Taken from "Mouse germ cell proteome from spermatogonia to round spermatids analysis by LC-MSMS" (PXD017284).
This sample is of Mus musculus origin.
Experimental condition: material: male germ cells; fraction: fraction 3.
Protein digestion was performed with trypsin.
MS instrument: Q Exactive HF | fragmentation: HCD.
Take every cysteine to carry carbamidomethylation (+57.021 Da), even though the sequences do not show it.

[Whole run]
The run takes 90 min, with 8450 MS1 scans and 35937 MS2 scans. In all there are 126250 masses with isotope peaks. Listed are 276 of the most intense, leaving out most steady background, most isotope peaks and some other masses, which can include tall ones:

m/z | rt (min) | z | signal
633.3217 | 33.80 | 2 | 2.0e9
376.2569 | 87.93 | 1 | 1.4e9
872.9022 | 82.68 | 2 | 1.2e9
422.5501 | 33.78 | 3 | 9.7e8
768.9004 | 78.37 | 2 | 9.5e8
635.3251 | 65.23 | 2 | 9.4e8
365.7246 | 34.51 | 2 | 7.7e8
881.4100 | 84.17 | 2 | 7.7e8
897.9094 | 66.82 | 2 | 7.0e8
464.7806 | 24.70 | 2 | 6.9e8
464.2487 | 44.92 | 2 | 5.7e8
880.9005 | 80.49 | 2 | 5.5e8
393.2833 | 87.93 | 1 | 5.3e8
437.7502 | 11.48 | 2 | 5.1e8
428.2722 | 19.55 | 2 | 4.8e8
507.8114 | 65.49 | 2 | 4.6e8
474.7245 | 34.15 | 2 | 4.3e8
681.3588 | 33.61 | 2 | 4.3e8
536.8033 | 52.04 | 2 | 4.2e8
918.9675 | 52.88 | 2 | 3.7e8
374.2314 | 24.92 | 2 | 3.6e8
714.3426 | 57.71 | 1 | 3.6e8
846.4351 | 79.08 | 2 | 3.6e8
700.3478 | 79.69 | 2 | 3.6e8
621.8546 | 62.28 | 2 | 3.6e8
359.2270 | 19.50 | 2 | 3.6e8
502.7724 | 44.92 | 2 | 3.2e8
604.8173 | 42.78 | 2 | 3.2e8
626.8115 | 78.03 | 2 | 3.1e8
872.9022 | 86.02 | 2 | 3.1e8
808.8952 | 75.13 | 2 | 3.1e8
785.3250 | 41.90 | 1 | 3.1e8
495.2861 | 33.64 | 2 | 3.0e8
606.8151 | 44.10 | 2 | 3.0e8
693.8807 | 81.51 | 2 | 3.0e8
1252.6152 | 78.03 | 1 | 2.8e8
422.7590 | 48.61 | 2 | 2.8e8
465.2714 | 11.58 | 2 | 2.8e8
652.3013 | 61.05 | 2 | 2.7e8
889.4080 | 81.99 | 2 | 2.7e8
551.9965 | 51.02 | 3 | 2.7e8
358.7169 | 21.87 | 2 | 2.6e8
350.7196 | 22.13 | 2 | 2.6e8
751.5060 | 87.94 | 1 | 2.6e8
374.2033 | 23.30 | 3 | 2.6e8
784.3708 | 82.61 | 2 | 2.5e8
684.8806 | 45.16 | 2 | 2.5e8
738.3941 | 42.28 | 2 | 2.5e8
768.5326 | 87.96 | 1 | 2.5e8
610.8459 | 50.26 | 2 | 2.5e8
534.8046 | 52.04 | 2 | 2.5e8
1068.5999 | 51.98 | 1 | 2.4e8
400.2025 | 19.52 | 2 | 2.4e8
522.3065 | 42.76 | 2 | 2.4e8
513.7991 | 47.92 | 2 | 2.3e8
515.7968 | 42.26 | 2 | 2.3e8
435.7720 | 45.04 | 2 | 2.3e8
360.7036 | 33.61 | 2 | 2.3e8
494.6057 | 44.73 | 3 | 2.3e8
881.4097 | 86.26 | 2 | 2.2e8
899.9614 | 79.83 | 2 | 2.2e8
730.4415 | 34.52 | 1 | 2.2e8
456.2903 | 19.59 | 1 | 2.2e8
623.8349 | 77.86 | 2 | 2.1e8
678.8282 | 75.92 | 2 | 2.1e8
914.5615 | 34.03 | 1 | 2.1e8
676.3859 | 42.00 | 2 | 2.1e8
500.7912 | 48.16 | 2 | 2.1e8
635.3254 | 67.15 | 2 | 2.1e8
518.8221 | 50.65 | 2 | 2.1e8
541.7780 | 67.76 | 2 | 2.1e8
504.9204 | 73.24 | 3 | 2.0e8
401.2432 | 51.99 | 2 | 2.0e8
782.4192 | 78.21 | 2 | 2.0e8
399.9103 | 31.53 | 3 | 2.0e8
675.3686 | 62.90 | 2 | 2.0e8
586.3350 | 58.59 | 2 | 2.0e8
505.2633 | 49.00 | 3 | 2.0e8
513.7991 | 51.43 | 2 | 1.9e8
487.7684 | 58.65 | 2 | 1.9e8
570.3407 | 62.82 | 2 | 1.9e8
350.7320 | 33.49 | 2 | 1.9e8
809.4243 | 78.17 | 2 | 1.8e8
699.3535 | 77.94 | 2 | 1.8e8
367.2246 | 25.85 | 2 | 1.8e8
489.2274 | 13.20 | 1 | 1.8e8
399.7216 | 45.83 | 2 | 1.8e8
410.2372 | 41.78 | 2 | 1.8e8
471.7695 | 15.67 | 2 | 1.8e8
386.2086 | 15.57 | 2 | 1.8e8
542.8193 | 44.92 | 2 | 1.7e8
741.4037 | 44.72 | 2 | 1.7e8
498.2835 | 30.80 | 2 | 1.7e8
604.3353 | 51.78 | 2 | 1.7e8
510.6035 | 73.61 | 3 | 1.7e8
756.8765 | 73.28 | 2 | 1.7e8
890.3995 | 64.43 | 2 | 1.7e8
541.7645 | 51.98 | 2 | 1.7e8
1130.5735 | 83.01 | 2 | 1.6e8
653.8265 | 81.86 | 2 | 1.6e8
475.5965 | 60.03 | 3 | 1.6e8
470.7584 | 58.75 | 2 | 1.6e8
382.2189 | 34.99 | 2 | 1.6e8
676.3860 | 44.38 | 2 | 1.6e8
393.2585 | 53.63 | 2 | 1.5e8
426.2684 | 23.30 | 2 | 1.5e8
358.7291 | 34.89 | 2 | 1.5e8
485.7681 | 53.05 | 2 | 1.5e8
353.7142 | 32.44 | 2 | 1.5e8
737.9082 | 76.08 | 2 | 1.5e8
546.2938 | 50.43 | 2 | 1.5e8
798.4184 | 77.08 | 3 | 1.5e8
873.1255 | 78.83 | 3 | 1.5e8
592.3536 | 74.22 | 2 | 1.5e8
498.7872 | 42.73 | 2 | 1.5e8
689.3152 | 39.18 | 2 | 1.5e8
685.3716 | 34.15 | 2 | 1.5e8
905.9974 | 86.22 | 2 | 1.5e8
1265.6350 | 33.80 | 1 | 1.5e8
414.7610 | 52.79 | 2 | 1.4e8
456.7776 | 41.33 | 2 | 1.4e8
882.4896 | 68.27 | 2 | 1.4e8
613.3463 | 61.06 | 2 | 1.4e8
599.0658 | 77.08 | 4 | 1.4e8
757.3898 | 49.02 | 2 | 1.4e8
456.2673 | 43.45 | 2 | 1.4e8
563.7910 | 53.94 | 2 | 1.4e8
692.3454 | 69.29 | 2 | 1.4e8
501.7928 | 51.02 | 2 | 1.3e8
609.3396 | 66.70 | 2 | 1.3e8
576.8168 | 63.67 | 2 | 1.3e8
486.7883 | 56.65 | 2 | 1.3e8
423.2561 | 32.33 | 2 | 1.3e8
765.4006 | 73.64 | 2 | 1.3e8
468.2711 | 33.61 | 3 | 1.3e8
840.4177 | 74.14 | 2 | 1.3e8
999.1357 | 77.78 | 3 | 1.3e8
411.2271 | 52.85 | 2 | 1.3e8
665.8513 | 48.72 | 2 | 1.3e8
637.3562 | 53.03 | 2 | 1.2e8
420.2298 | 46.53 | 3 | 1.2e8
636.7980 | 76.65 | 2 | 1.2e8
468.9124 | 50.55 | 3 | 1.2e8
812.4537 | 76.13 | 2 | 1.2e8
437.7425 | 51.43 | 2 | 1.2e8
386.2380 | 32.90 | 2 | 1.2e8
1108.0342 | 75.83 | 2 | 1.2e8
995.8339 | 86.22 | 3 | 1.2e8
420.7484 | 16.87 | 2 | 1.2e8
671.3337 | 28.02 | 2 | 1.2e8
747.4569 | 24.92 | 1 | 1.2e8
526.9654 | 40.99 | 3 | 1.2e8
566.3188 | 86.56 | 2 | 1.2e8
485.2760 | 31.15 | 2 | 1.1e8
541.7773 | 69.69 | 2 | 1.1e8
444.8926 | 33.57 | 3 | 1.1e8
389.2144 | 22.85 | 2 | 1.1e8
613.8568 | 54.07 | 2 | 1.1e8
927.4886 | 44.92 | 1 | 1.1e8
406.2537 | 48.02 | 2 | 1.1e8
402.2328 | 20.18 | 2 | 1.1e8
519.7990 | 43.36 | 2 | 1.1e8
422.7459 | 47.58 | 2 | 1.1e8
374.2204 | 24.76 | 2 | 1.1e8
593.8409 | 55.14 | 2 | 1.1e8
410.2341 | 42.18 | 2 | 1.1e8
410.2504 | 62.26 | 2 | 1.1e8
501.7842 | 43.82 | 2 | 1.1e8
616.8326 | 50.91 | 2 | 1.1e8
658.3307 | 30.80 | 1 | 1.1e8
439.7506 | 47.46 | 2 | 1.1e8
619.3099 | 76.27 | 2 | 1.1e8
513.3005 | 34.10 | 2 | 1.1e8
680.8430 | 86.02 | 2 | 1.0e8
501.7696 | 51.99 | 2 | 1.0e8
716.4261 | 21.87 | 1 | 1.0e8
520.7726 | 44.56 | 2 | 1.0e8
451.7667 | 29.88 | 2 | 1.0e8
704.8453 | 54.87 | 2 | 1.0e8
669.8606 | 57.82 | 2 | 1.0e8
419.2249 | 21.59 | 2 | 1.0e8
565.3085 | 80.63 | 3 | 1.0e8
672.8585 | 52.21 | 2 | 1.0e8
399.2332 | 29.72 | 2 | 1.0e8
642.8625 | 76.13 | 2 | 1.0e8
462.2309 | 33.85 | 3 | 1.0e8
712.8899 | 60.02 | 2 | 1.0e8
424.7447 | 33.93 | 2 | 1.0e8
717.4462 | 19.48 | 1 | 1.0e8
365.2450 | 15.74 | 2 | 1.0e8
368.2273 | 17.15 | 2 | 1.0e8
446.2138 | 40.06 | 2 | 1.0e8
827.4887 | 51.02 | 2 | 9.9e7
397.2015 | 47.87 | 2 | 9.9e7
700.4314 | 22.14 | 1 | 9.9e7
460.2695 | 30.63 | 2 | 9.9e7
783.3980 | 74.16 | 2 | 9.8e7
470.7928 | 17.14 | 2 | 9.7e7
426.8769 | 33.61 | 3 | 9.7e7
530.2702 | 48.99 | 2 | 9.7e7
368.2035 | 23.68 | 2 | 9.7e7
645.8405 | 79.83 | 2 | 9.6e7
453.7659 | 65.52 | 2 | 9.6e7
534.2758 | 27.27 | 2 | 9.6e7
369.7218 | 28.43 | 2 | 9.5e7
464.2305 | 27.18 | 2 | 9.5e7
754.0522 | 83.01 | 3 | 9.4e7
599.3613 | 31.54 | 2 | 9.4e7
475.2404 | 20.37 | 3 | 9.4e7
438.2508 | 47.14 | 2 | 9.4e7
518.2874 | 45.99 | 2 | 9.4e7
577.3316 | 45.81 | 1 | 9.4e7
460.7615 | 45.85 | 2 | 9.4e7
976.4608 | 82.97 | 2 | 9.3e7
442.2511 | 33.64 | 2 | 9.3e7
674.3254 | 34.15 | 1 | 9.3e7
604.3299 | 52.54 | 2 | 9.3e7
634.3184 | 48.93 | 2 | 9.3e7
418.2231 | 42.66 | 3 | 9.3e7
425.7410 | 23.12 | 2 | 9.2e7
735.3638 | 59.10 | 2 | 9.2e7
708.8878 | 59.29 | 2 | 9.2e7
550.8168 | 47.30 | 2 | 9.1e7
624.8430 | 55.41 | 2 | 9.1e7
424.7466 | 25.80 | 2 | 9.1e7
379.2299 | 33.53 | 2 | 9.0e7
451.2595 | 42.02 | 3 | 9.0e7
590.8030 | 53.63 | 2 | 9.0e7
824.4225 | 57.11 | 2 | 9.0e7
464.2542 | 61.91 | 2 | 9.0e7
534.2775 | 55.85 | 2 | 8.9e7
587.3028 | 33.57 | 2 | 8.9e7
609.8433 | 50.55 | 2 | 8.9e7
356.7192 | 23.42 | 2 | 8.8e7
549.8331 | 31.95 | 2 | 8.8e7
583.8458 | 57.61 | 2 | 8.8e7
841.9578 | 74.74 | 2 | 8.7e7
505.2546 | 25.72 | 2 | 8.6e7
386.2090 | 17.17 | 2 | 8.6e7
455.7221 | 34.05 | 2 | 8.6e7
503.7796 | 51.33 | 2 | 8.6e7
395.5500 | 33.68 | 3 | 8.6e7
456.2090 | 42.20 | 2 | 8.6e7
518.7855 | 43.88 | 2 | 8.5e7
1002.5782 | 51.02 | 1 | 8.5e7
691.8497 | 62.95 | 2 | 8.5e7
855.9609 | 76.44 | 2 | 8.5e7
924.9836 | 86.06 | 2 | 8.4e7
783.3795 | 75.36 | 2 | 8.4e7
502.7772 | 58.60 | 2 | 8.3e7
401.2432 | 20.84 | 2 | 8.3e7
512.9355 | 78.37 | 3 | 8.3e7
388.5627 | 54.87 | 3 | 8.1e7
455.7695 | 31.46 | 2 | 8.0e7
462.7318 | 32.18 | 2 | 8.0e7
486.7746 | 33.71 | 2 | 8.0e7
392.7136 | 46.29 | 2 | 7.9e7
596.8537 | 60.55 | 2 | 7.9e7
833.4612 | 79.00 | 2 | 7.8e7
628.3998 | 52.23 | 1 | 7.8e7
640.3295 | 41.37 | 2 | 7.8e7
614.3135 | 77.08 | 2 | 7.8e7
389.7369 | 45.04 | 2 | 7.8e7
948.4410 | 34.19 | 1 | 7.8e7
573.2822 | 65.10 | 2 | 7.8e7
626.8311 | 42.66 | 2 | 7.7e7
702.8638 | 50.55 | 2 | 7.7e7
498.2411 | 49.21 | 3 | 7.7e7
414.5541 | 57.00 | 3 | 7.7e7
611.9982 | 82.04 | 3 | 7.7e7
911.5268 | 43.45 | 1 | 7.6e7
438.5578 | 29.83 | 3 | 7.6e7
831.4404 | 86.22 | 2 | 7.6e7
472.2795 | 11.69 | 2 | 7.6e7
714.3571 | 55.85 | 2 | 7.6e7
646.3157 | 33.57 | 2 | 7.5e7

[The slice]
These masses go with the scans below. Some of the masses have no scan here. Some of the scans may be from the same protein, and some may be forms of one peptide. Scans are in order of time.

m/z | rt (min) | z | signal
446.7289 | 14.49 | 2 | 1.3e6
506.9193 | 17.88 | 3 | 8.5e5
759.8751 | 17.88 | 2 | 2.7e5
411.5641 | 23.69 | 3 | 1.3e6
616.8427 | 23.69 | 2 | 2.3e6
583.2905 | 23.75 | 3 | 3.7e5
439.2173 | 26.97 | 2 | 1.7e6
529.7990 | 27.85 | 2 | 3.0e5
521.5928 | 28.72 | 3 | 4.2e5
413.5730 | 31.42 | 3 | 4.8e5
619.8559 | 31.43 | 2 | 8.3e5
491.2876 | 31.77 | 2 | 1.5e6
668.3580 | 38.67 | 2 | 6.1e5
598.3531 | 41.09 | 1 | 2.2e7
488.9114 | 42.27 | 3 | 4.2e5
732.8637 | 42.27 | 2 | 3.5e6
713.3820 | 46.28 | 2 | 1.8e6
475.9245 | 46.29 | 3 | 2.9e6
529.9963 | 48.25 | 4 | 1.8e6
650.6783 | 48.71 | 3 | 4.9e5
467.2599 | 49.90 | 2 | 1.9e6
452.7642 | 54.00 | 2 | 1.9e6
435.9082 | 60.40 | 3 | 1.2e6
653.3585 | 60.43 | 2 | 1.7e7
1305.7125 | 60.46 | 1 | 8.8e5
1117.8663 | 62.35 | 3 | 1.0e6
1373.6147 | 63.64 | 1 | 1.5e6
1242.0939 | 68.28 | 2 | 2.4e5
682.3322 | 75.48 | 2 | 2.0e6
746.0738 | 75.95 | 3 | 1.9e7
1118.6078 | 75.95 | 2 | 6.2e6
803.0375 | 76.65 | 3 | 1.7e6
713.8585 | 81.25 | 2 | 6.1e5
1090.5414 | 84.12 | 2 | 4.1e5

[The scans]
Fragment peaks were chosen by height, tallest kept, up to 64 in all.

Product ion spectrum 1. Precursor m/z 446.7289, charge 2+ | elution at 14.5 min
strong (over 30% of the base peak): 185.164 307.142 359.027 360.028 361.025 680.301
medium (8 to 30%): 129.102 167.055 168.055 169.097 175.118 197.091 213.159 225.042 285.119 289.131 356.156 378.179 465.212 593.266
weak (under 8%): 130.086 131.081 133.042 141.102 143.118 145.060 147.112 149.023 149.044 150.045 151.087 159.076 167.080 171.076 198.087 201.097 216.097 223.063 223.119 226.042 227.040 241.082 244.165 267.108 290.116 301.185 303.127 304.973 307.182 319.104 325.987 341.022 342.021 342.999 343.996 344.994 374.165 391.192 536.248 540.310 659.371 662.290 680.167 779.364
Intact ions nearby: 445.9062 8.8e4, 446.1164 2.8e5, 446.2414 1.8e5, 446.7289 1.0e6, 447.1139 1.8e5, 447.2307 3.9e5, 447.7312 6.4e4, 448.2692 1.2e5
Interpretation: LVSGASACK (99%)
Source protein: Protein Hook homolog 1 (Hook1, Q8BIL5)
Identified fragments:
* 185.16 = a2
* 680.30 = y7
* 307.14 = y2
* 129.10 = y1-H2O
* 213.16 = b2
* 465.21 = y4
* 378.18 = y3
* 593.27 = y6
* 289.13 = y2-H2O
* 133.04 = imm C(cam)
* 147.11 = y1
* 779.36 = y8
* 145.06 = int SG
* 216.10 = int SGA
* 130.09 = y1-NH3
* 536.25 = y5
* 159.08 = int AS
* 662.29 = y7-H2O
* 290.12 = y2-NH3
* 198.09 = int SGA-H2O
* 131.08 = int AS-CO
* 303.13 = int SGAS
* 319.10 = int SAC

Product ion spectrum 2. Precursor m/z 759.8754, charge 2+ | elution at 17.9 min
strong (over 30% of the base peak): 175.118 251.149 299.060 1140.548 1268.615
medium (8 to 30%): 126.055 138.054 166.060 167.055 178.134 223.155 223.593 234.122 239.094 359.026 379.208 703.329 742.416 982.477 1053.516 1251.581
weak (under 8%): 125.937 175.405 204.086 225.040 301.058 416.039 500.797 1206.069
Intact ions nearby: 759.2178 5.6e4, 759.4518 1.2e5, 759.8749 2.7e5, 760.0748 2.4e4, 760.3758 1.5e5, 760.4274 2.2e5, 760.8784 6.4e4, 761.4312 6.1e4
Interpretation: LHQSASSSASSLSTR (90%)
Source protein: Rho guanine nucleotide exchange factor 11 (Arhgef11, Q68FM7)
Identified fragments:
* 251.15 = b2
* 1268.62 = y13
* 1140.55 = y12
* 175.12 = y1
* 379.21 = b3
* 223.16 = a2
* 1053.52 = y11
* 1251.58 = y13-NH3
* 982.48 = y10
* 703.33 = y14++

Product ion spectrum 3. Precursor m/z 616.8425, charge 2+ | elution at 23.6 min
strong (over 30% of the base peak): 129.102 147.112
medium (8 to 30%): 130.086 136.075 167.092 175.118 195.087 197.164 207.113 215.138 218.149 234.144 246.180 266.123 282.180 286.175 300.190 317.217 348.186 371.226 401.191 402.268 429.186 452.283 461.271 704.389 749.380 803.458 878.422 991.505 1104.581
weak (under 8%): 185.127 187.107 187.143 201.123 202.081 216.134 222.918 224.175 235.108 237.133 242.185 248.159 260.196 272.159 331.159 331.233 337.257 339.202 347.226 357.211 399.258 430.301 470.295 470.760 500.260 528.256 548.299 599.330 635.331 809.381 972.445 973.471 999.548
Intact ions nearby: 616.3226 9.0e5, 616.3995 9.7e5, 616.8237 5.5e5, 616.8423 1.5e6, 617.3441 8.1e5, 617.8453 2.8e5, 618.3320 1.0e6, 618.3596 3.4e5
Interpretation: KLLENSSLNSK (99%)
Source protein: Ubiquitin carboxyl-terminal hydrolase 3 (Usp3, Q91W36)
Identified fragments:
* 129.10 = y1-H2O
* 147.11 = y1
* 130.09 = y1-NH3
* 991.51 = y9
* 234.14 = y2
* 1104.58 = y10
* 878.42 = y8
* 348.19 = y3
* 749.38 = y7
* 461.27 = y4
* 224.18 = b2-H2O
* 635.33 = y6
* 242.19 = b2
* 337.26 = b3-H2O
* 216.13 = y2-H2O
* 548.30 = y5
* 331.16 = y3-NH3
* 999.55 = b9

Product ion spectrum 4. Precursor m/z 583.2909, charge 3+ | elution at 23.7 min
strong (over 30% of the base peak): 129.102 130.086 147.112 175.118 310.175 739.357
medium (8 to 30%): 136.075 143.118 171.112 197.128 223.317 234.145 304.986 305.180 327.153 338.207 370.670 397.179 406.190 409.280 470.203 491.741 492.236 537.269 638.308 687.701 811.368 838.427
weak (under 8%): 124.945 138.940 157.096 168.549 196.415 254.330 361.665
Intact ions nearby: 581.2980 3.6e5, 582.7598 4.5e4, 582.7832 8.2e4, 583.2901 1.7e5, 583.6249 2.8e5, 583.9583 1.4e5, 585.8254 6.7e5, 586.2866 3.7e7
Interpretation: KSNN(deam)HASAVVTTTMASK (50%) or KSN(deam)NHASAVVTTTMASK (45%)
Source protein: Ankyrin repeat domain-containing protein 17 (Ankrd17, Q99NH0)
Identified fragments, assuming the first:
* 129.10 = y1-H2O
* 147.11 = y1
* 739.36 = y7
* 130.09 = y1-NH3
* 838.43 = y8
* 370.67 = b7++
* 811.37 = b8
* 143.12 = int AV-CO
* 305.18 = y3
* 327.15 = b6++
* 406.19 = b8++
* 397.18 = b8-H2O++
* 537.27 = y5
* 638.31 = y6
* 234.15 = y2
* 171.11 = int AV
* 361.67 = b7-H2O++

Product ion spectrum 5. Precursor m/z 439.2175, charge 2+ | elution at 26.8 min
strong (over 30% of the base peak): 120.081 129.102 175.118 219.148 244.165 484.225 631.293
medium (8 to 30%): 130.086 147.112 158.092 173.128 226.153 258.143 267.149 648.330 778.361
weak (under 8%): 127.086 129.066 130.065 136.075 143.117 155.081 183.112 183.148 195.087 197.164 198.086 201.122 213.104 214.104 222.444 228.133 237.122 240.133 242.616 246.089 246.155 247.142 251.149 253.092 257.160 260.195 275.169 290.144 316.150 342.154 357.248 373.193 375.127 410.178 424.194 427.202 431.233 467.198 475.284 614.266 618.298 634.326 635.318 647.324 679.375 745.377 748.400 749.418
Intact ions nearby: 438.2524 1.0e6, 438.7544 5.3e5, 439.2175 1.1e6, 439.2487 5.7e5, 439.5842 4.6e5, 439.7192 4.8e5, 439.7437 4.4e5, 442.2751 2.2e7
Interpretation: VFFGHDR (99%)
Source protein: Trafficking protein particle complex 8 (Trappc8, A0A286YCX6)
Identified fragments:
* 120.08 = imm F
* 631.29 = y5
* 175.12 = y1
* 219.15 = a2
* 484.23 = y4
* 778.36 = y6
* 158.09 = y1-NH3
* 247.14 = b2
* 316.15 = y5++
* 290.14 = y2
* 614.27 = y5-NH3
* 195.09 = int GH
* 342.15 = int FGH
* 242.62 = y4++
* 427.20 = y3
* 410.18 = y3-NH3
* 467.20 = y4-NH3
* 253.09 = int HD

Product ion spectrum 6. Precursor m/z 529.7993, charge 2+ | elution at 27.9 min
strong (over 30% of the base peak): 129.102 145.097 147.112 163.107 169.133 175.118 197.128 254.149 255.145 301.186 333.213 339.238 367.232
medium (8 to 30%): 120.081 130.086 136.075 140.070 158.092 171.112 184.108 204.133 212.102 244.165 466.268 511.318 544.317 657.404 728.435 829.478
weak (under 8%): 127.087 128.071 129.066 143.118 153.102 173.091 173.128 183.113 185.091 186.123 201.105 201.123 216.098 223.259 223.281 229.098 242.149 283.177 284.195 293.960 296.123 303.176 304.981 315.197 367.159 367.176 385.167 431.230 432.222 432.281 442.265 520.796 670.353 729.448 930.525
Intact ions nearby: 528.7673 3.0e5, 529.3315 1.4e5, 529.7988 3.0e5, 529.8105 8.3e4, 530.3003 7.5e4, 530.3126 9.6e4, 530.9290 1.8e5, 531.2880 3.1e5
Interpretation: QTTAILQQR (90%)
Source protein: Endonuclease III-like protein 1 (Nthl1, O35980)
Identified fragments:
* 175.12 = y1
* 544.32 = y4
* 829.48 = y7
* 657.40 = y5
* 212.10 = b2-H2O
* 158.09 = y1-NH3
* 728.44 = y6
* 431.23 = y3
* 930.53 = y8
* 303.18 = y2
* 520.80 = precursor-H2O++
* 385.17 = b4-NH3

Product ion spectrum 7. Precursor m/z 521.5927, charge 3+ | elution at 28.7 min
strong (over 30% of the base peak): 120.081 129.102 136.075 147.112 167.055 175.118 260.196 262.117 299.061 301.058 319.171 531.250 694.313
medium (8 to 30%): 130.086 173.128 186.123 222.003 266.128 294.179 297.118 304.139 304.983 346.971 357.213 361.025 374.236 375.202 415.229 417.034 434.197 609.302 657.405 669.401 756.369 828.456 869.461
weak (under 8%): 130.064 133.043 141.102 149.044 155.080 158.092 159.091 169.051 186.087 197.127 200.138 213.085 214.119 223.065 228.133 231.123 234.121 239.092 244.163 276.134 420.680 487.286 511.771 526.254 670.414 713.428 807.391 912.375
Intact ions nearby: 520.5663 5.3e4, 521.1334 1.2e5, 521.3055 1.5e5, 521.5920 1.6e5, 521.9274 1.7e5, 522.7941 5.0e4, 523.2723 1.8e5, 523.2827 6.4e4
Interpretation: KHGQGTFIYPDGSR (99%)
Source protein: Radial spoke head 1 homolog (Rsph1, Q8VIG3)
Identified fragments:
* 136.08 = imm Y
* 531.25 = y5
* 120.08 = imm F
* 319.17 = y3
* 175.12 = y1
* 694.31 = y6
* 266.13 = y5++
* 434.20 = y4
* 756.37 = b7
* 869.46 = b8
* 609.30 = b6
* 807.39 = y7
* 158.09 = y1-NH3

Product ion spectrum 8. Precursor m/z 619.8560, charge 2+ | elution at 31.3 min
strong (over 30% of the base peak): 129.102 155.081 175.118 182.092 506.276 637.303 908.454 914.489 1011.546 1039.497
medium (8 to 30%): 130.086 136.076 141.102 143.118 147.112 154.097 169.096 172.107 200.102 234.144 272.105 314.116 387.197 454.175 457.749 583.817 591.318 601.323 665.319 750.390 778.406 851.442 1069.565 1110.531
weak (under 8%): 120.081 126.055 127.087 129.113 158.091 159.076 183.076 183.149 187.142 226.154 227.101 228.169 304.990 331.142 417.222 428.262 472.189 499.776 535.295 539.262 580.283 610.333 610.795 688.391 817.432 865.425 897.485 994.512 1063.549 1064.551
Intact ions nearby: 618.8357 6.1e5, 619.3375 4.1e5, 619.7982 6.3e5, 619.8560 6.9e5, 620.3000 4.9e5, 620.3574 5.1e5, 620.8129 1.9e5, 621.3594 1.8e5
Interpretation: KVPPELNNISK (99%)
Source protein: RNA-binding protein 26 (Rbm26, Q6NZN0)
Identified fragments:
* 129.10 = y1-H2O
* 506.28 = y9++
* 1011.55 = y9
* 914.49 = y8
* 457.75 = y8++
* 147.11 = y1
* 665.32 = int PPELNN
* 234.14 = y2
* 130.09 = y1-NH3
* 817.43 = y7
* 688.39 = y6
* 994.51 = y9-NH3
* 228.17 = b2

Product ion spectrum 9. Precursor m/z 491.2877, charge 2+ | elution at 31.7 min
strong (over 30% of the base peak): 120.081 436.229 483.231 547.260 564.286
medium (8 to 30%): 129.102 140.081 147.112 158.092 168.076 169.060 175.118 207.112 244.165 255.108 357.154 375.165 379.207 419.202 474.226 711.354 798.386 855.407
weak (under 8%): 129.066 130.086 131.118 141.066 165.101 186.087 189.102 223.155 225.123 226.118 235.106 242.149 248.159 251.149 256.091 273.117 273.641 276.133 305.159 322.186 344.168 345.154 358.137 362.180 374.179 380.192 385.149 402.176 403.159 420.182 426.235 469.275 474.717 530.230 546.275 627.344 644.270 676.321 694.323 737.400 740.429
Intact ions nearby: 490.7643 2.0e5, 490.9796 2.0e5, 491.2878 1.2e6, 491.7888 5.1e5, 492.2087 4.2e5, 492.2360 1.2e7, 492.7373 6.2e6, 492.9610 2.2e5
Interpretation: LQLHELTK (90%)
Source protein: Lysine-specific demethylase 6A (Kdm6a, O70546) (or a close relative)
Identified fragments:
* 129.10 = y1-H2O
* 147.11 = y1
* 242.15 = b2
* 130.09 = y1-NH3
* 740.43 = y6
* 627.34 = y5
* 225.12 = b2-NH3
* 426.24 = y7-NH3++
* 248.16 = y2

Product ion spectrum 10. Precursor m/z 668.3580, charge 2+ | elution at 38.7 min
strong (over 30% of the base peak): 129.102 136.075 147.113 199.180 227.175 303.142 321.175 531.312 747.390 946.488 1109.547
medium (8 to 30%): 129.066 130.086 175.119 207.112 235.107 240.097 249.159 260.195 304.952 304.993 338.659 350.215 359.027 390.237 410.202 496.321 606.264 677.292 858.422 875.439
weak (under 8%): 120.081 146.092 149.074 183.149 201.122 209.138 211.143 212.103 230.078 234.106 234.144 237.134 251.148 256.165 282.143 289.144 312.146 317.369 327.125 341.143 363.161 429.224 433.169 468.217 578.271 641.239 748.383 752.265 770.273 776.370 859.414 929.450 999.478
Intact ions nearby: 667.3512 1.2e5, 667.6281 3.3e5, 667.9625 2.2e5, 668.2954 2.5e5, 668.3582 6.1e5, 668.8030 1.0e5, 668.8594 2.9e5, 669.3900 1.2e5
Interpretation: ILYAQSEPISSK (99%)
Source protein: Protein FAM83D (Fam83d, Q9D7I8)
Identified fragments:
* 199.18 = a2
* 531.31 = y5
* 136.08 = imm Y
* 227.18 = b2
* 129.10 = y1-H2O
* 147.11 = y1
* 747.39 = y7
* 321.18 = y3
* 946.49 = y9
* 1109.55 = y10
* 130.09 = y1-NH3
* 875.44 = y8
* 207.11 = int YA-CO
* 235.11 = int YA
* 390.24 = b3
* 858.42 = y8-NH3
* 234.14 = y2
* 201.12 = int IS
* 929.45 = y9-NH3
* 183.15 = int PI-CO
* 429.22 = y8-H2O++
* 211.14 = int PI

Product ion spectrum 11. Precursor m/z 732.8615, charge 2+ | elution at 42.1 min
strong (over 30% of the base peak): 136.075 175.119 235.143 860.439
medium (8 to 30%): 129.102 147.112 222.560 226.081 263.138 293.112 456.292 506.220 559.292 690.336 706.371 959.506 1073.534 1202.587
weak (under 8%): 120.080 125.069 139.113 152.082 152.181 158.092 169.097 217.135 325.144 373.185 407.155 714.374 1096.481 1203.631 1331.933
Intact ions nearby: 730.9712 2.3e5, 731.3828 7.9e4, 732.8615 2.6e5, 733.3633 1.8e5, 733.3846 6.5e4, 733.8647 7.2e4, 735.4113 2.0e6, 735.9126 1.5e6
Interpretation: VYENVGLMQQQR (99%)
Source protein: Tyrosine-protein phosphatase non-receptor type 11 (Ptpn11, P35235)
Identified fragments:
* 860.44 = y7
* 136.08 = imm Y
* 235.14 = a2
* 175.12 = y1
* 263.14 = b2
* 690.34 = y5
* 1202.59 = y10
* 1073.53 = y9
* 506.22 = b4
* 559.29 = y4
* 293.11 = int YE
* 959.51 = y8
* 407.16 = int YEN
* 158.09 = y1-NH3

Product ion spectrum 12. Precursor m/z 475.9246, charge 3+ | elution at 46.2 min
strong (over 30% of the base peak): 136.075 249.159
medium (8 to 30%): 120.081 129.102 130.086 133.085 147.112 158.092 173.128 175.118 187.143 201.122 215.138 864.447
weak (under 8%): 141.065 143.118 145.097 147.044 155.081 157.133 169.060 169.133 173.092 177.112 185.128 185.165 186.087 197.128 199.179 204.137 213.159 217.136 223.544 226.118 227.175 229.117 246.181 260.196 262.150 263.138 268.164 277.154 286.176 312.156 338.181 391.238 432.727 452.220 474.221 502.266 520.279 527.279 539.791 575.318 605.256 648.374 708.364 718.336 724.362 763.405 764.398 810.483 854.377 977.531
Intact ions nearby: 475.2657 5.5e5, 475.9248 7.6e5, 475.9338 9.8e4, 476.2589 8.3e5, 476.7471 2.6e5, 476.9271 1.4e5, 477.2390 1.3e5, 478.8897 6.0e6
Interpretation: YIATITDKEMLK (99%)
Source protein: Ankyrin repeat domain-containing protein 17 (Ankrd17, Q99NH0)
Identified fragments:
* 136.08 = imm Y
* 249.16 = a2
* 129.10 = y1-H2O
* 864.45 = y7
* 147.11 = y1
* 187.14 = int TI-CO
* 130.09 = y1-NH3
* 215.14 = int TI
* 977.53 = y8
* 173.09 = int AT
* 145.10 = int AT-CO
* 268.16 = int IAT-H2O
* 157.13 = int IA-CO
* 763.41 = y6
* 474.22 = int TDKE
* 648.37 = y5
* 185.13 = int IA
* 520.28 = y4
* 391.24 = y3
* 197.13 = int TI-H2O
* 277.15 = b2
* 432.73 = y7++
* 155.08 = int AT-H2O
* 502.27 = y4-H2O
* 260.20 = y2
* 286.18 = int IAT
* 539.79 = y9++

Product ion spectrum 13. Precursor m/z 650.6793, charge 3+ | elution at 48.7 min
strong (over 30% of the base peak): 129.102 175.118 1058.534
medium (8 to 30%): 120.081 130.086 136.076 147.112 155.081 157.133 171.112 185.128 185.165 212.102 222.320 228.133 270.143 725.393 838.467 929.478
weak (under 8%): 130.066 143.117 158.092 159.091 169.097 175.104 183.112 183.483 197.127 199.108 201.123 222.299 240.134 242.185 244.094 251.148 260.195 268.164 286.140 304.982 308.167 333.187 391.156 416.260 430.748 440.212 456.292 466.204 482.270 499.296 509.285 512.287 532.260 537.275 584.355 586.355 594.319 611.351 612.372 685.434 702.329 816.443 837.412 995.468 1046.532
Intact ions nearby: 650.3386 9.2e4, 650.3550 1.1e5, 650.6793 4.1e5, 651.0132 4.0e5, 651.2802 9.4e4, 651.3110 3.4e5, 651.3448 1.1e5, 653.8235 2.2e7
Interpretation: TPAPVQSSSASVLNVN(deam)HIK (95%)
Source protein: Ankyrin repeat domain-containing protein 17 (Ankrd17, Q99NH0)
Identified fragments:
* 129.10 = y1-H2O
* 725.39 = y6
* 147.11 = y1
* 130.09 = y1-NH3
* 838.47 = y7
* 171.11 = a2
* 270.14 = b3
* 837.41 = b9-H2O
* 268.16 = int APV
* 611.35 = y5
* 995.47 = b11-H2O
* 199.11 = b2
* 242.19 = y2-H2O
* 512.29 = y4
* 594.32 = b6
* 260.20 = y2
* 466.20 = int NVN(deam)H

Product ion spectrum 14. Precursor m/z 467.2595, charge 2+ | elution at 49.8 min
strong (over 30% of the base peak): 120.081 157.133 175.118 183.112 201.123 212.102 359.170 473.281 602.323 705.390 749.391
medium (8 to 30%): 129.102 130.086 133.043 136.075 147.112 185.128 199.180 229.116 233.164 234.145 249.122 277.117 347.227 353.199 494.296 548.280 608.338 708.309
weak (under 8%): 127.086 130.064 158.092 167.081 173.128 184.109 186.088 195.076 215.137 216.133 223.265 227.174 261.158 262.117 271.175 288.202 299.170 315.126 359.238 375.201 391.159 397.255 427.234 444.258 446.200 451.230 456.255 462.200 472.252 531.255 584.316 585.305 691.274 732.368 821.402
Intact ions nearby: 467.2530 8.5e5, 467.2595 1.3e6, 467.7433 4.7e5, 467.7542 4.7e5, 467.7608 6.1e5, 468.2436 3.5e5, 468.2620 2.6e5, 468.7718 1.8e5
Interpretation: ALFENAIR (99%)
Source protein: Nuclear exosome regulator NRDE2 (Nrde2, Q80XC6)
Identified fragments:
* 120.08 = imm F
* 749.39 = y6
* 157.13 = a2
* 602.32 = y5
* 473.28 = y4
* 175.12 = y1
* 185.13 = b2
* 249.12 = int FE-CO
* 277.12 = int FE
* 233.16 = int LF-CO
* 584.32 = y5-H2O
* 271.18 = y2-NH3
* 288.20 = y2
* 359.24 = y3
* 375.20 = y6++
* 186.09 = int NA
* 158.09 = y1-NH3
* 391.16 = int FEN
* 462.20 = int FENA
* 732.37 = y6-NH3
* 456.26 = y4-NH3
* 261.16 = int LF
* 299.17 = int NAI

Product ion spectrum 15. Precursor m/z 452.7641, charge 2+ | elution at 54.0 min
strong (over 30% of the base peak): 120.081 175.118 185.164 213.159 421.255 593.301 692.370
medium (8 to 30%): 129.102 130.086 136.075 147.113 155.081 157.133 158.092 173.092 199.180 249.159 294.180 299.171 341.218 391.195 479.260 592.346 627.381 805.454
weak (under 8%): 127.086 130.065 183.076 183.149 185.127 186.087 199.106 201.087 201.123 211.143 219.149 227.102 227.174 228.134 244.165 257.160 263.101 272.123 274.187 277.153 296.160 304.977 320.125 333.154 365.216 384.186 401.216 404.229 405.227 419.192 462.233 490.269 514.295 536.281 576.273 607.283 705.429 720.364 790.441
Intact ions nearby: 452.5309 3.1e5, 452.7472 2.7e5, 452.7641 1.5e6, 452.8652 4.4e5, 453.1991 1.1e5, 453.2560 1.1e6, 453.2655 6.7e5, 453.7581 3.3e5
Interpretation: VLVGDFVR (99%)
Source protein: Protein mono-ADP-ribosyltransferase PARP12 (Parp12, Q8BZ20)
Identified fragments:
* 692.37 = y6
* 185.16 = a2
* 593.30 = y5
* 120.08 = imm F
* 175.12 = y1
* 213.16 = b2
* 421.26 = y3
* 805.45 = y7
* 158.09 = y1-NH3
* 320.13 = int GDF
* 419.19 = int VGDF
* 272.12 = int VGD
* 257.16 = y2-NH3
* 536.28 = y4
* 404.23 = y3-NH3
* 263.10 = int DF
* 274.19 = y2
* 576.27 = y5-NH3
Likely also present: EALINAFK, 2+, precursor 453.26. Ions: y1 147.11, b2 201.09, y2 294.18, y3 365.22, y4 479.26, y5 592.35, y6 705.43

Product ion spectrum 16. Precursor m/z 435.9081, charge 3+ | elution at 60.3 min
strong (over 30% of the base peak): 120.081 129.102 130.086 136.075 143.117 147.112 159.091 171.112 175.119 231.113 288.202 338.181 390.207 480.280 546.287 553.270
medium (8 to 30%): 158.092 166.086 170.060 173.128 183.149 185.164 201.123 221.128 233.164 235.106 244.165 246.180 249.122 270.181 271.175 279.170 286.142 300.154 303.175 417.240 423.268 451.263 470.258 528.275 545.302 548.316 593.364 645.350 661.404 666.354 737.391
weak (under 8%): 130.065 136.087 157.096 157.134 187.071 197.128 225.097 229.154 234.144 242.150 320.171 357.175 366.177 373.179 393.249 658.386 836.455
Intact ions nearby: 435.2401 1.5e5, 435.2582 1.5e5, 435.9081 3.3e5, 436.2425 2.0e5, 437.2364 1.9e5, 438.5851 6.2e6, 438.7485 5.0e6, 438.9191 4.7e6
Interpretation: AVLGEVALYSGAR (99%)
Source protein: Valine--tRNA ligase (Vars1, Q9Z1Q9)
Identified fragments:
* 175.12 = y1
* 136.08 = imm Y
* 143.12 = a2
* 390.21 = y4
* 553.27 = y5
* 171.11 = b2
* 158.09 = y1-NH3
* 300.15 = int LGE
* 737.39 = y7
* 666.35 = y6
* 303.18 = y3
* 270.18 = int VLG
* 470.26 = b5
* 373.18 = y4-NH3
* 357.18 = int GEVA
* 836.46 = y8
Likely also present: ISHLPLVEELR, 3+, precursor 435.92. Ions: b2 201.12, y2 288.20, b3 338.18, y3 417.24, b4 451.26, y4 546.29, b5 548.32, y5 645.35, b6 661.40

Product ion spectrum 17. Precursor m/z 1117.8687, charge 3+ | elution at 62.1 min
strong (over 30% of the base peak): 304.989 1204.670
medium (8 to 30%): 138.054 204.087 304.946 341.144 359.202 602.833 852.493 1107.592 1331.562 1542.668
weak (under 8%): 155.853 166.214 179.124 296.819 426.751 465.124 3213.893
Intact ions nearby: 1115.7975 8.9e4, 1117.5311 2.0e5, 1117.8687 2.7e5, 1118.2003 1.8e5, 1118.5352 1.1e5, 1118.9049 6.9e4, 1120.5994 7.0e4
Interpretation: TSSDSALHTSVMNPNPQDTYPGPTPPSVLPSR via the M+1 peak (60%)
Source protein: CREB-regulated transcription coactivator 2 (Crtc2, Q3U182), if the peptide is right
Identified fragments:
* 1204.67 = y12
* 341.14 = int PQD
* 1542.67 = b15
* 852.49 = y8
* 359.20 = y3
* 602.83 = y12++
* 426.75 = y8++

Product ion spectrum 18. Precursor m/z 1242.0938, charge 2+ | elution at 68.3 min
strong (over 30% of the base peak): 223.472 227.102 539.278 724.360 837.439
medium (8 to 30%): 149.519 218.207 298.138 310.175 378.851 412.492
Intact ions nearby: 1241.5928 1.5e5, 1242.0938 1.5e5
Interpretation: TTSPEALETHGSFTWLGQTQYK via the M+1 peak (60%)
Source protein: Trafficking protein particle complex 8 (Trappc8, A0A286YCX6), if the peptide is right
Identified fragments:
* 837.44 = y7
* 724.36 = y6
* 539.28 = y4
* 298.14 = int PEA
* 310.18 = y2

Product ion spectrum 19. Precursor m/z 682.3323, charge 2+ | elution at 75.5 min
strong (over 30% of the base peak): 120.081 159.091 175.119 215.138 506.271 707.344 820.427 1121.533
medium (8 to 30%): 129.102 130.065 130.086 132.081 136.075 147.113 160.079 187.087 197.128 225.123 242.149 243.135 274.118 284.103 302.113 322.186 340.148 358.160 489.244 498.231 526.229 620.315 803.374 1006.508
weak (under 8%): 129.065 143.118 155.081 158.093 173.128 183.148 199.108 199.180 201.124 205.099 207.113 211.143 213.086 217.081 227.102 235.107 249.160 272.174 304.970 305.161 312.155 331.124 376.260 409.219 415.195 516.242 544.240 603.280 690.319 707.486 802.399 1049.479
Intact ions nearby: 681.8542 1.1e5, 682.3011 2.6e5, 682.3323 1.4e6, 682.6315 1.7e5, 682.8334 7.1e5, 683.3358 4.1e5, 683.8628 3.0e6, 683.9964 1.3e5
Interpretation: ELDWLSNPSFR (99%)
Source protein: Nuclear exosome regulator NRDE2 (Nrde2, Q80XC6)
Identified fragments:
* 707.34 = y6
* 159.09 = imm W
* 820.43 = y7
* 215.14 = a2
* 506.27 = y4
* 120.08 = imm F
* 1121.53 = y9
* 175.12 = y1
* 1006.51 = y8
* 225.12 = b2-H2O
* 340.15 = b3-H2O
* 302.11 = int DW
* 274.12 = int DW-CO
* 620.32 = y5
* 322.19 = y2
* 358.16 = b3
* 489.24 = y4-NH3
* 243.14 = b2
* 526.23 = b4-H2O
* 207.11 = int SF-CO
* 201.12 = int LS
* 305.16 = y2-NH3
* 235.11 = int SF
* 415.20 = int LDW
* 690.32 = y6-NH3
* 544.24 = b4
* 516.24 = a4
* 173.13 = int LS-CO
* 158.09 = y1-NH3
* 409.22 = y3

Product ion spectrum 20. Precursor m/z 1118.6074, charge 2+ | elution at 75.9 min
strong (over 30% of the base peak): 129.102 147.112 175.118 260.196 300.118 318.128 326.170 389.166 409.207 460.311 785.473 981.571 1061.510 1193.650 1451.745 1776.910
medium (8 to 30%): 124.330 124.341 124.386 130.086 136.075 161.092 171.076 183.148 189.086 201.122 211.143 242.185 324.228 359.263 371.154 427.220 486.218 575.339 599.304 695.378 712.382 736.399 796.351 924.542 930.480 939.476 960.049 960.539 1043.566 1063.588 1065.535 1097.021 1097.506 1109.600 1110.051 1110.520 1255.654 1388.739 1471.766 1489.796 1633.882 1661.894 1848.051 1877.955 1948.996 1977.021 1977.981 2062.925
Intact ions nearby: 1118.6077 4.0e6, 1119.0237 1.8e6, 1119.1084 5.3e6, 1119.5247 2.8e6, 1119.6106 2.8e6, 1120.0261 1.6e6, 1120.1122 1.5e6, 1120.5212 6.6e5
Interpretation: STEAPLIIRPDSGNPLDTVLK (99%)
Source protein: Nicotinamide phosphoribosyltransferase (Nampt, Q99KQ4)
Identified fragments:
* 260.20 = y2
* 1451.75 = b14
* 460.31 = y4
* 1776.91 = b17
* 147.11 = y1
* 318.13 = b3
* 300.12 = b3-H2O
* 1193.65 = b11
* 129.10 = y1-H2O
* 981.57 = b9
* 389.17 = b4
* 326.17 = int PLD
* 785.47 = y7
* 189.09 = b2
* 211.14 = int PL
* 1043.57 = y10
* 575.34 = y5
* 371.15 = b4-H2O
* 171.08 = b2-H2O
* 359.26 = y3
* 1977.02 = b19
* 130.09 = y1-NH3
* 960.05 = y18++
* 183.15 = int PL-CO
* 712.38 = b7
* 939.48 = b18++
* 1848.05 = y17
* 201.12 = int TV
* 324.23 = int PLI
* 242.19 = y2-H2O
* 599.30 = b6
* 1255.65 = y12
* 930.48 = b18-H2O++
* 427.22 = int PLDT
* 1877.96 = b18
* 1661.89 = b16
* 1633.88 = a16
* 486.22 = b5
* 161.09 = a2
* 1109.60 = precursor-H2O++

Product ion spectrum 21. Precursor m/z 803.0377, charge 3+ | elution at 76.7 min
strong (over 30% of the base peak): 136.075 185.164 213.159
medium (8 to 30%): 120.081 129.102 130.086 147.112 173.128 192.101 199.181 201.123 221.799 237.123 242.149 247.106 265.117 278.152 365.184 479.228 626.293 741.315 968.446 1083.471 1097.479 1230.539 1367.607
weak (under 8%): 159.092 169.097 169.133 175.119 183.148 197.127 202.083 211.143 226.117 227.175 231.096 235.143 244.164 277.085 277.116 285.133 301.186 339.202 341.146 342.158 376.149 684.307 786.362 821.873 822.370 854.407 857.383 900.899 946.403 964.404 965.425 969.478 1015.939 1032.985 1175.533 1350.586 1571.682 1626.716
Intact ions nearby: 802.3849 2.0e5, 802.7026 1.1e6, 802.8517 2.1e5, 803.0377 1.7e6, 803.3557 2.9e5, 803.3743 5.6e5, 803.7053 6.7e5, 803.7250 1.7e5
Interpretation: IVYTESAAGFHFDNLDFNSMK via the M+1 peak (99%)
Source protein: Protein mono-ADP-ribosyltransferase PARP12 (Parp12, Q8BZ20)
Identified fragments:
* 185.16 = a2
* 136.08 = imm Y
* 213.16 = b2
* 120.08 = imm F
* 129.10 = y1-H2O
* 147.11 = y1
* 1230.54 = y10
* 626.29 = y5
* 1367.61 = y11
* 365.18 = y3
* 237.12 = int YT-CO
* 741.32 = y6
* 278.15 = y2
* 1083.47 = y9
* 265.12 = int YT
* 247.11 = int YT-H2O
* 130.09 = y1-NH3
* 479.23 = y4
* 968.45 = y8
* 1097.48 = y19++
* 900.90 = y16++
* 965.43 = y17++
* 231.10 = int TE
* 1571.68 = y13
* 684.31 = y11++
* 822.37 = y14++ 13C
* 285.13 = int FH
* 1015.94 = y18++
* 854.41 = y7
* 821.87 = y14++
* 1350.59 = y11-NH3
* 202.08 = int NS
* 857.38 = y15++

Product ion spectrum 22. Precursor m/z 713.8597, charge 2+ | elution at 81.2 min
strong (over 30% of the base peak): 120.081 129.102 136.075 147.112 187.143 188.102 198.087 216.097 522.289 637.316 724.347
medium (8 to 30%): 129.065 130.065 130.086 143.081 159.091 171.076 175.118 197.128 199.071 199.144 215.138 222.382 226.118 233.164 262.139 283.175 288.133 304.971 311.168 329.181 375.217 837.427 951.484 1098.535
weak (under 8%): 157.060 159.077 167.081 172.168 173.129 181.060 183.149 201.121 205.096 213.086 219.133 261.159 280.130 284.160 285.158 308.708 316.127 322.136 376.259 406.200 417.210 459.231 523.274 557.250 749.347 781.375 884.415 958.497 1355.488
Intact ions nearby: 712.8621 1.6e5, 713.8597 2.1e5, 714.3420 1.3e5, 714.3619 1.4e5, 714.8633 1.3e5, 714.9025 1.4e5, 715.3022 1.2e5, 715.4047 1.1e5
Interpretation: NTLFNLSN(deam)FLDK (98%)
Source protein: Phosphatidylinositol-binding clathrin assembly protein (Picalm, Q7M6Y3) (or a close relative)
Identified fragments:
* 120.08 = imm F
* 216.10 = b2
* 187.14 = int TL-CO
* 522.29 = y4
* 147.11 = y1
* 198.09 = b2-H2O
* 129.10 = y1-H2O
* 188.10 = a2
* 637.32 = y5
* 724.35 = y6
* 262.14 = y2
* 215.14 = int TL
* 375.22 = y3
* 130.09 = y1-NH3
* 1098.54 = y9
* 311.17 = b3-H2O
* 837.43 = y7
* 197.13 = int TL-H2O
* 233.16 = int LF-CO
* 329.18 = b3
* 199.07 = b2-NH3
* 951.48 = y8
* 173.13 = int LS-CO
* 201.12 = int LS
* 261.16 = int LF

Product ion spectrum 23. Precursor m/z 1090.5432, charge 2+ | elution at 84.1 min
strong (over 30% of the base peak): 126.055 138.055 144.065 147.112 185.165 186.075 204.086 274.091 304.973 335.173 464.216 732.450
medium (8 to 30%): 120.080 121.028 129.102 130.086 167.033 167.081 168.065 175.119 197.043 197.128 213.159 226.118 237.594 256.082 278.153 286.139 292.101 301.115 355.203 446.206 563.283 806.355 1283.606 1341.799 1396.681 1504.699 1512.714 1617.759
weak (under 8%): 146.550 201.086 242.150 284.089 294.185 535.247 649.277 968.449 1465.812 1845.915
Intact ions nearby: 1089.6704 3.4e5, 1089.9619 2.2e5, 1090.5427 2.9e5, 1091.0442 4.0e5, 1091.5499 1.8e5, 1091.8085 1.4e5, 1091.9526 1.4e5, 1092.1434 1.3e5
Interpretation: VIQGDGVDINTLQEIVEGMK, carrying a sodium ion in place of a proton (+21.982 Da) at an undetermined site (40%)
Source protein: Nicotinamide phosphoribosyltransferase (Nampt, Q99KQ4), if the peptide is right
Identified fragments:
* 335.17 = y3
* 185.17 = a2
* 464.22 = y4
* 147.11 = y1
* 129.10 = y1-H2O
* 130.09 = y1-NH3
* 806.36 = b8
* 278.15 = y2
* 563.28 = y5
* 213.16 = b2
* 446.21 = y4-H2O
* 286.14 = int VEG
* 535.25 = b5
* 1845.92 = b17

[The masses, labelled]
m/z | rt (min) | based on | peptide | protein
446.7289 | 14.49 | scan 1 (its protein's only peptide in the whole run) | LVSGASACK | Hook1 (rests on one peptide)
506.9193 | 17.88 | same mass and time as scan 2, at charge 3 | LHQSASSSASSLSTR | Arhgef11
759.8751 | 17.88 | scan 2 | LHQSASSSASSLSTR | Arhgef11
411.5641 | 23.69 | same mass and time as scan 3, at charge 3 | KLLENSSLNSK | Usp3
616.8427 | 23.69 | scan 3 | KLLENSSLNSK | Usp3
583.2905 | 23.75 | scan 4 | KSNN(deam)HASAVVTTTMASK (site uncertain) | Ankrd17
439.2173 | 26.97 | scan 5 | VFFGHDR | Trappc8
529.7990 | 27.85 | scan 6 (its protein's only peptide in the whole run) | QTTAILQQR | Nthl1 (rests on one peptide)
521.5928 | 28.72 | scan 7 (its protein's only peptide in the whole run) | KHGQGTFIYPDGSR | Rsph1 (rests on one peptide)
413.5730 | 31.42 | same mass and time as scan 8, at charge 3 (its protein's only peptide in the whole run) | KVPPELNNISK | Rbm26 (rests on one peptide)
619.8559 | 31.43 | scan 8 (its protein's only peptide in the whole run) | KVPPELNNISK | Rbm26 (rests on one peptide)
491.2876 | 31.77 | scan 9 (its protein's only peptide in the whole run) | LQLHELTK | Kdm6a (or a close relative) (rests on one peptide)
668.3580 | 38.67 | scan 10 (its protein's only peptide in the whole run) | ILYAQSEPISSK | Fam83d (rests on one peptide)
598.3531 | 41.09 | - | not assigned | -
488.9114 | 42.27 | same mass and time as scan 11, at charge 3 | VYENVGLMQQQR | Ptpn11
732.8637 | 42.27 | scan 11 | VYENVGLMQQQR | Ptpn11
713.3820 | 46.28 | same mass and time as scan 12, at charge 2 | YIATITDKEMLK | Ankrd17
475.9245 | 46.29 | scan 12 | YIATITDKEMLK | Ankrd17
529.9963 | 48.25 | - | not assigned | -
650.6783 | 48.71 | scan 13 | TPAPVQSSSASVLNVN(deam)HIK | Ankrd17
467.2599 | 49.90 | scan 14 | ALFENAIR | Nrde2
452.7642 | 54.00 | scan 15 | VLVGDFVR | Parp12
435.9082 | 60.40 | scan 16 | AVLGEVALYSGAR | Vars1
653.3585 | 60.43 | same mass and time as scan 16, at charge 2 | AVLGEVALYSGAR | Vars1
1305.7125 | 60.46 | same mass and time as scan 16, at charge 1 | AVLGEVALYSGAR | Vars1
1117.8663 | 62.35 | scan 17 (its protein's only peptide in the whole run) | TSSDSALHTSVMNPNPQDTYPGPTPPSVLPSR via the M+1 peak (uncertain) | Crtc2, if the peptide is right (rests on one peptide)
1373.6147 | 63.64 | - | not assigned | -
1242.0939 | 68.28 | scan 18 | TTSPEALETHGSFTWLGQTQYK via the M+1 peak (uncertain) | Trappc8, if the peptide is right
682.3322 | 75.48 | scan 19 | ELDWLSNPSFR | Nrde2
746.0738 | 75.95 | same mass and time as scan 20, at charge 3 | STEAPLIIRPDSGNPLDTVLK | Nampt
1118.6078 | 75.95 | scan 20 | STEAPLIIRPDSGNPLDTVLK | Nampt
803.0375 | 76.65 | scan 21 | IVYTESAAGFHFDNLDFNSMK via the M+1 peak | Parp12
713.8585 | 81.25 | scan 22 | NTLFNLSN(deam)FLDK | Picalm (or a close relative)
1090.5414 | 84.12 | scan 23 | VIQGDGVDINTLQEIVEGMK with a sodium ion in place of a proton (+21.982 Da) (unlocalised) (only a guess) | Nampt, if the peptide is right

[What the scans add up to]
- Scans 4, 12 and 13: 3 peptides of Ankyrin repeat domain-containing protein 17 (Ankrd17, Q99NH0). These scans cover residues 1417-1428, 1630-1646 and 2186-2204 of its 2603 residues.
- Scans 14 and 19: 2 peptides of Nuclear exosome regulator NRDE2 (Nrde2, Q80XC6). These scans cover residues 22-32 and 1082-1089 of its 1172 residues.
- Scans 15 and 21: 2 peptides of Protein mono-ADP-ribosyltransferase PARP12 (Parp12, Q8BZ20). These scans cover residues 340-360 and 632-639 of its 711 residues.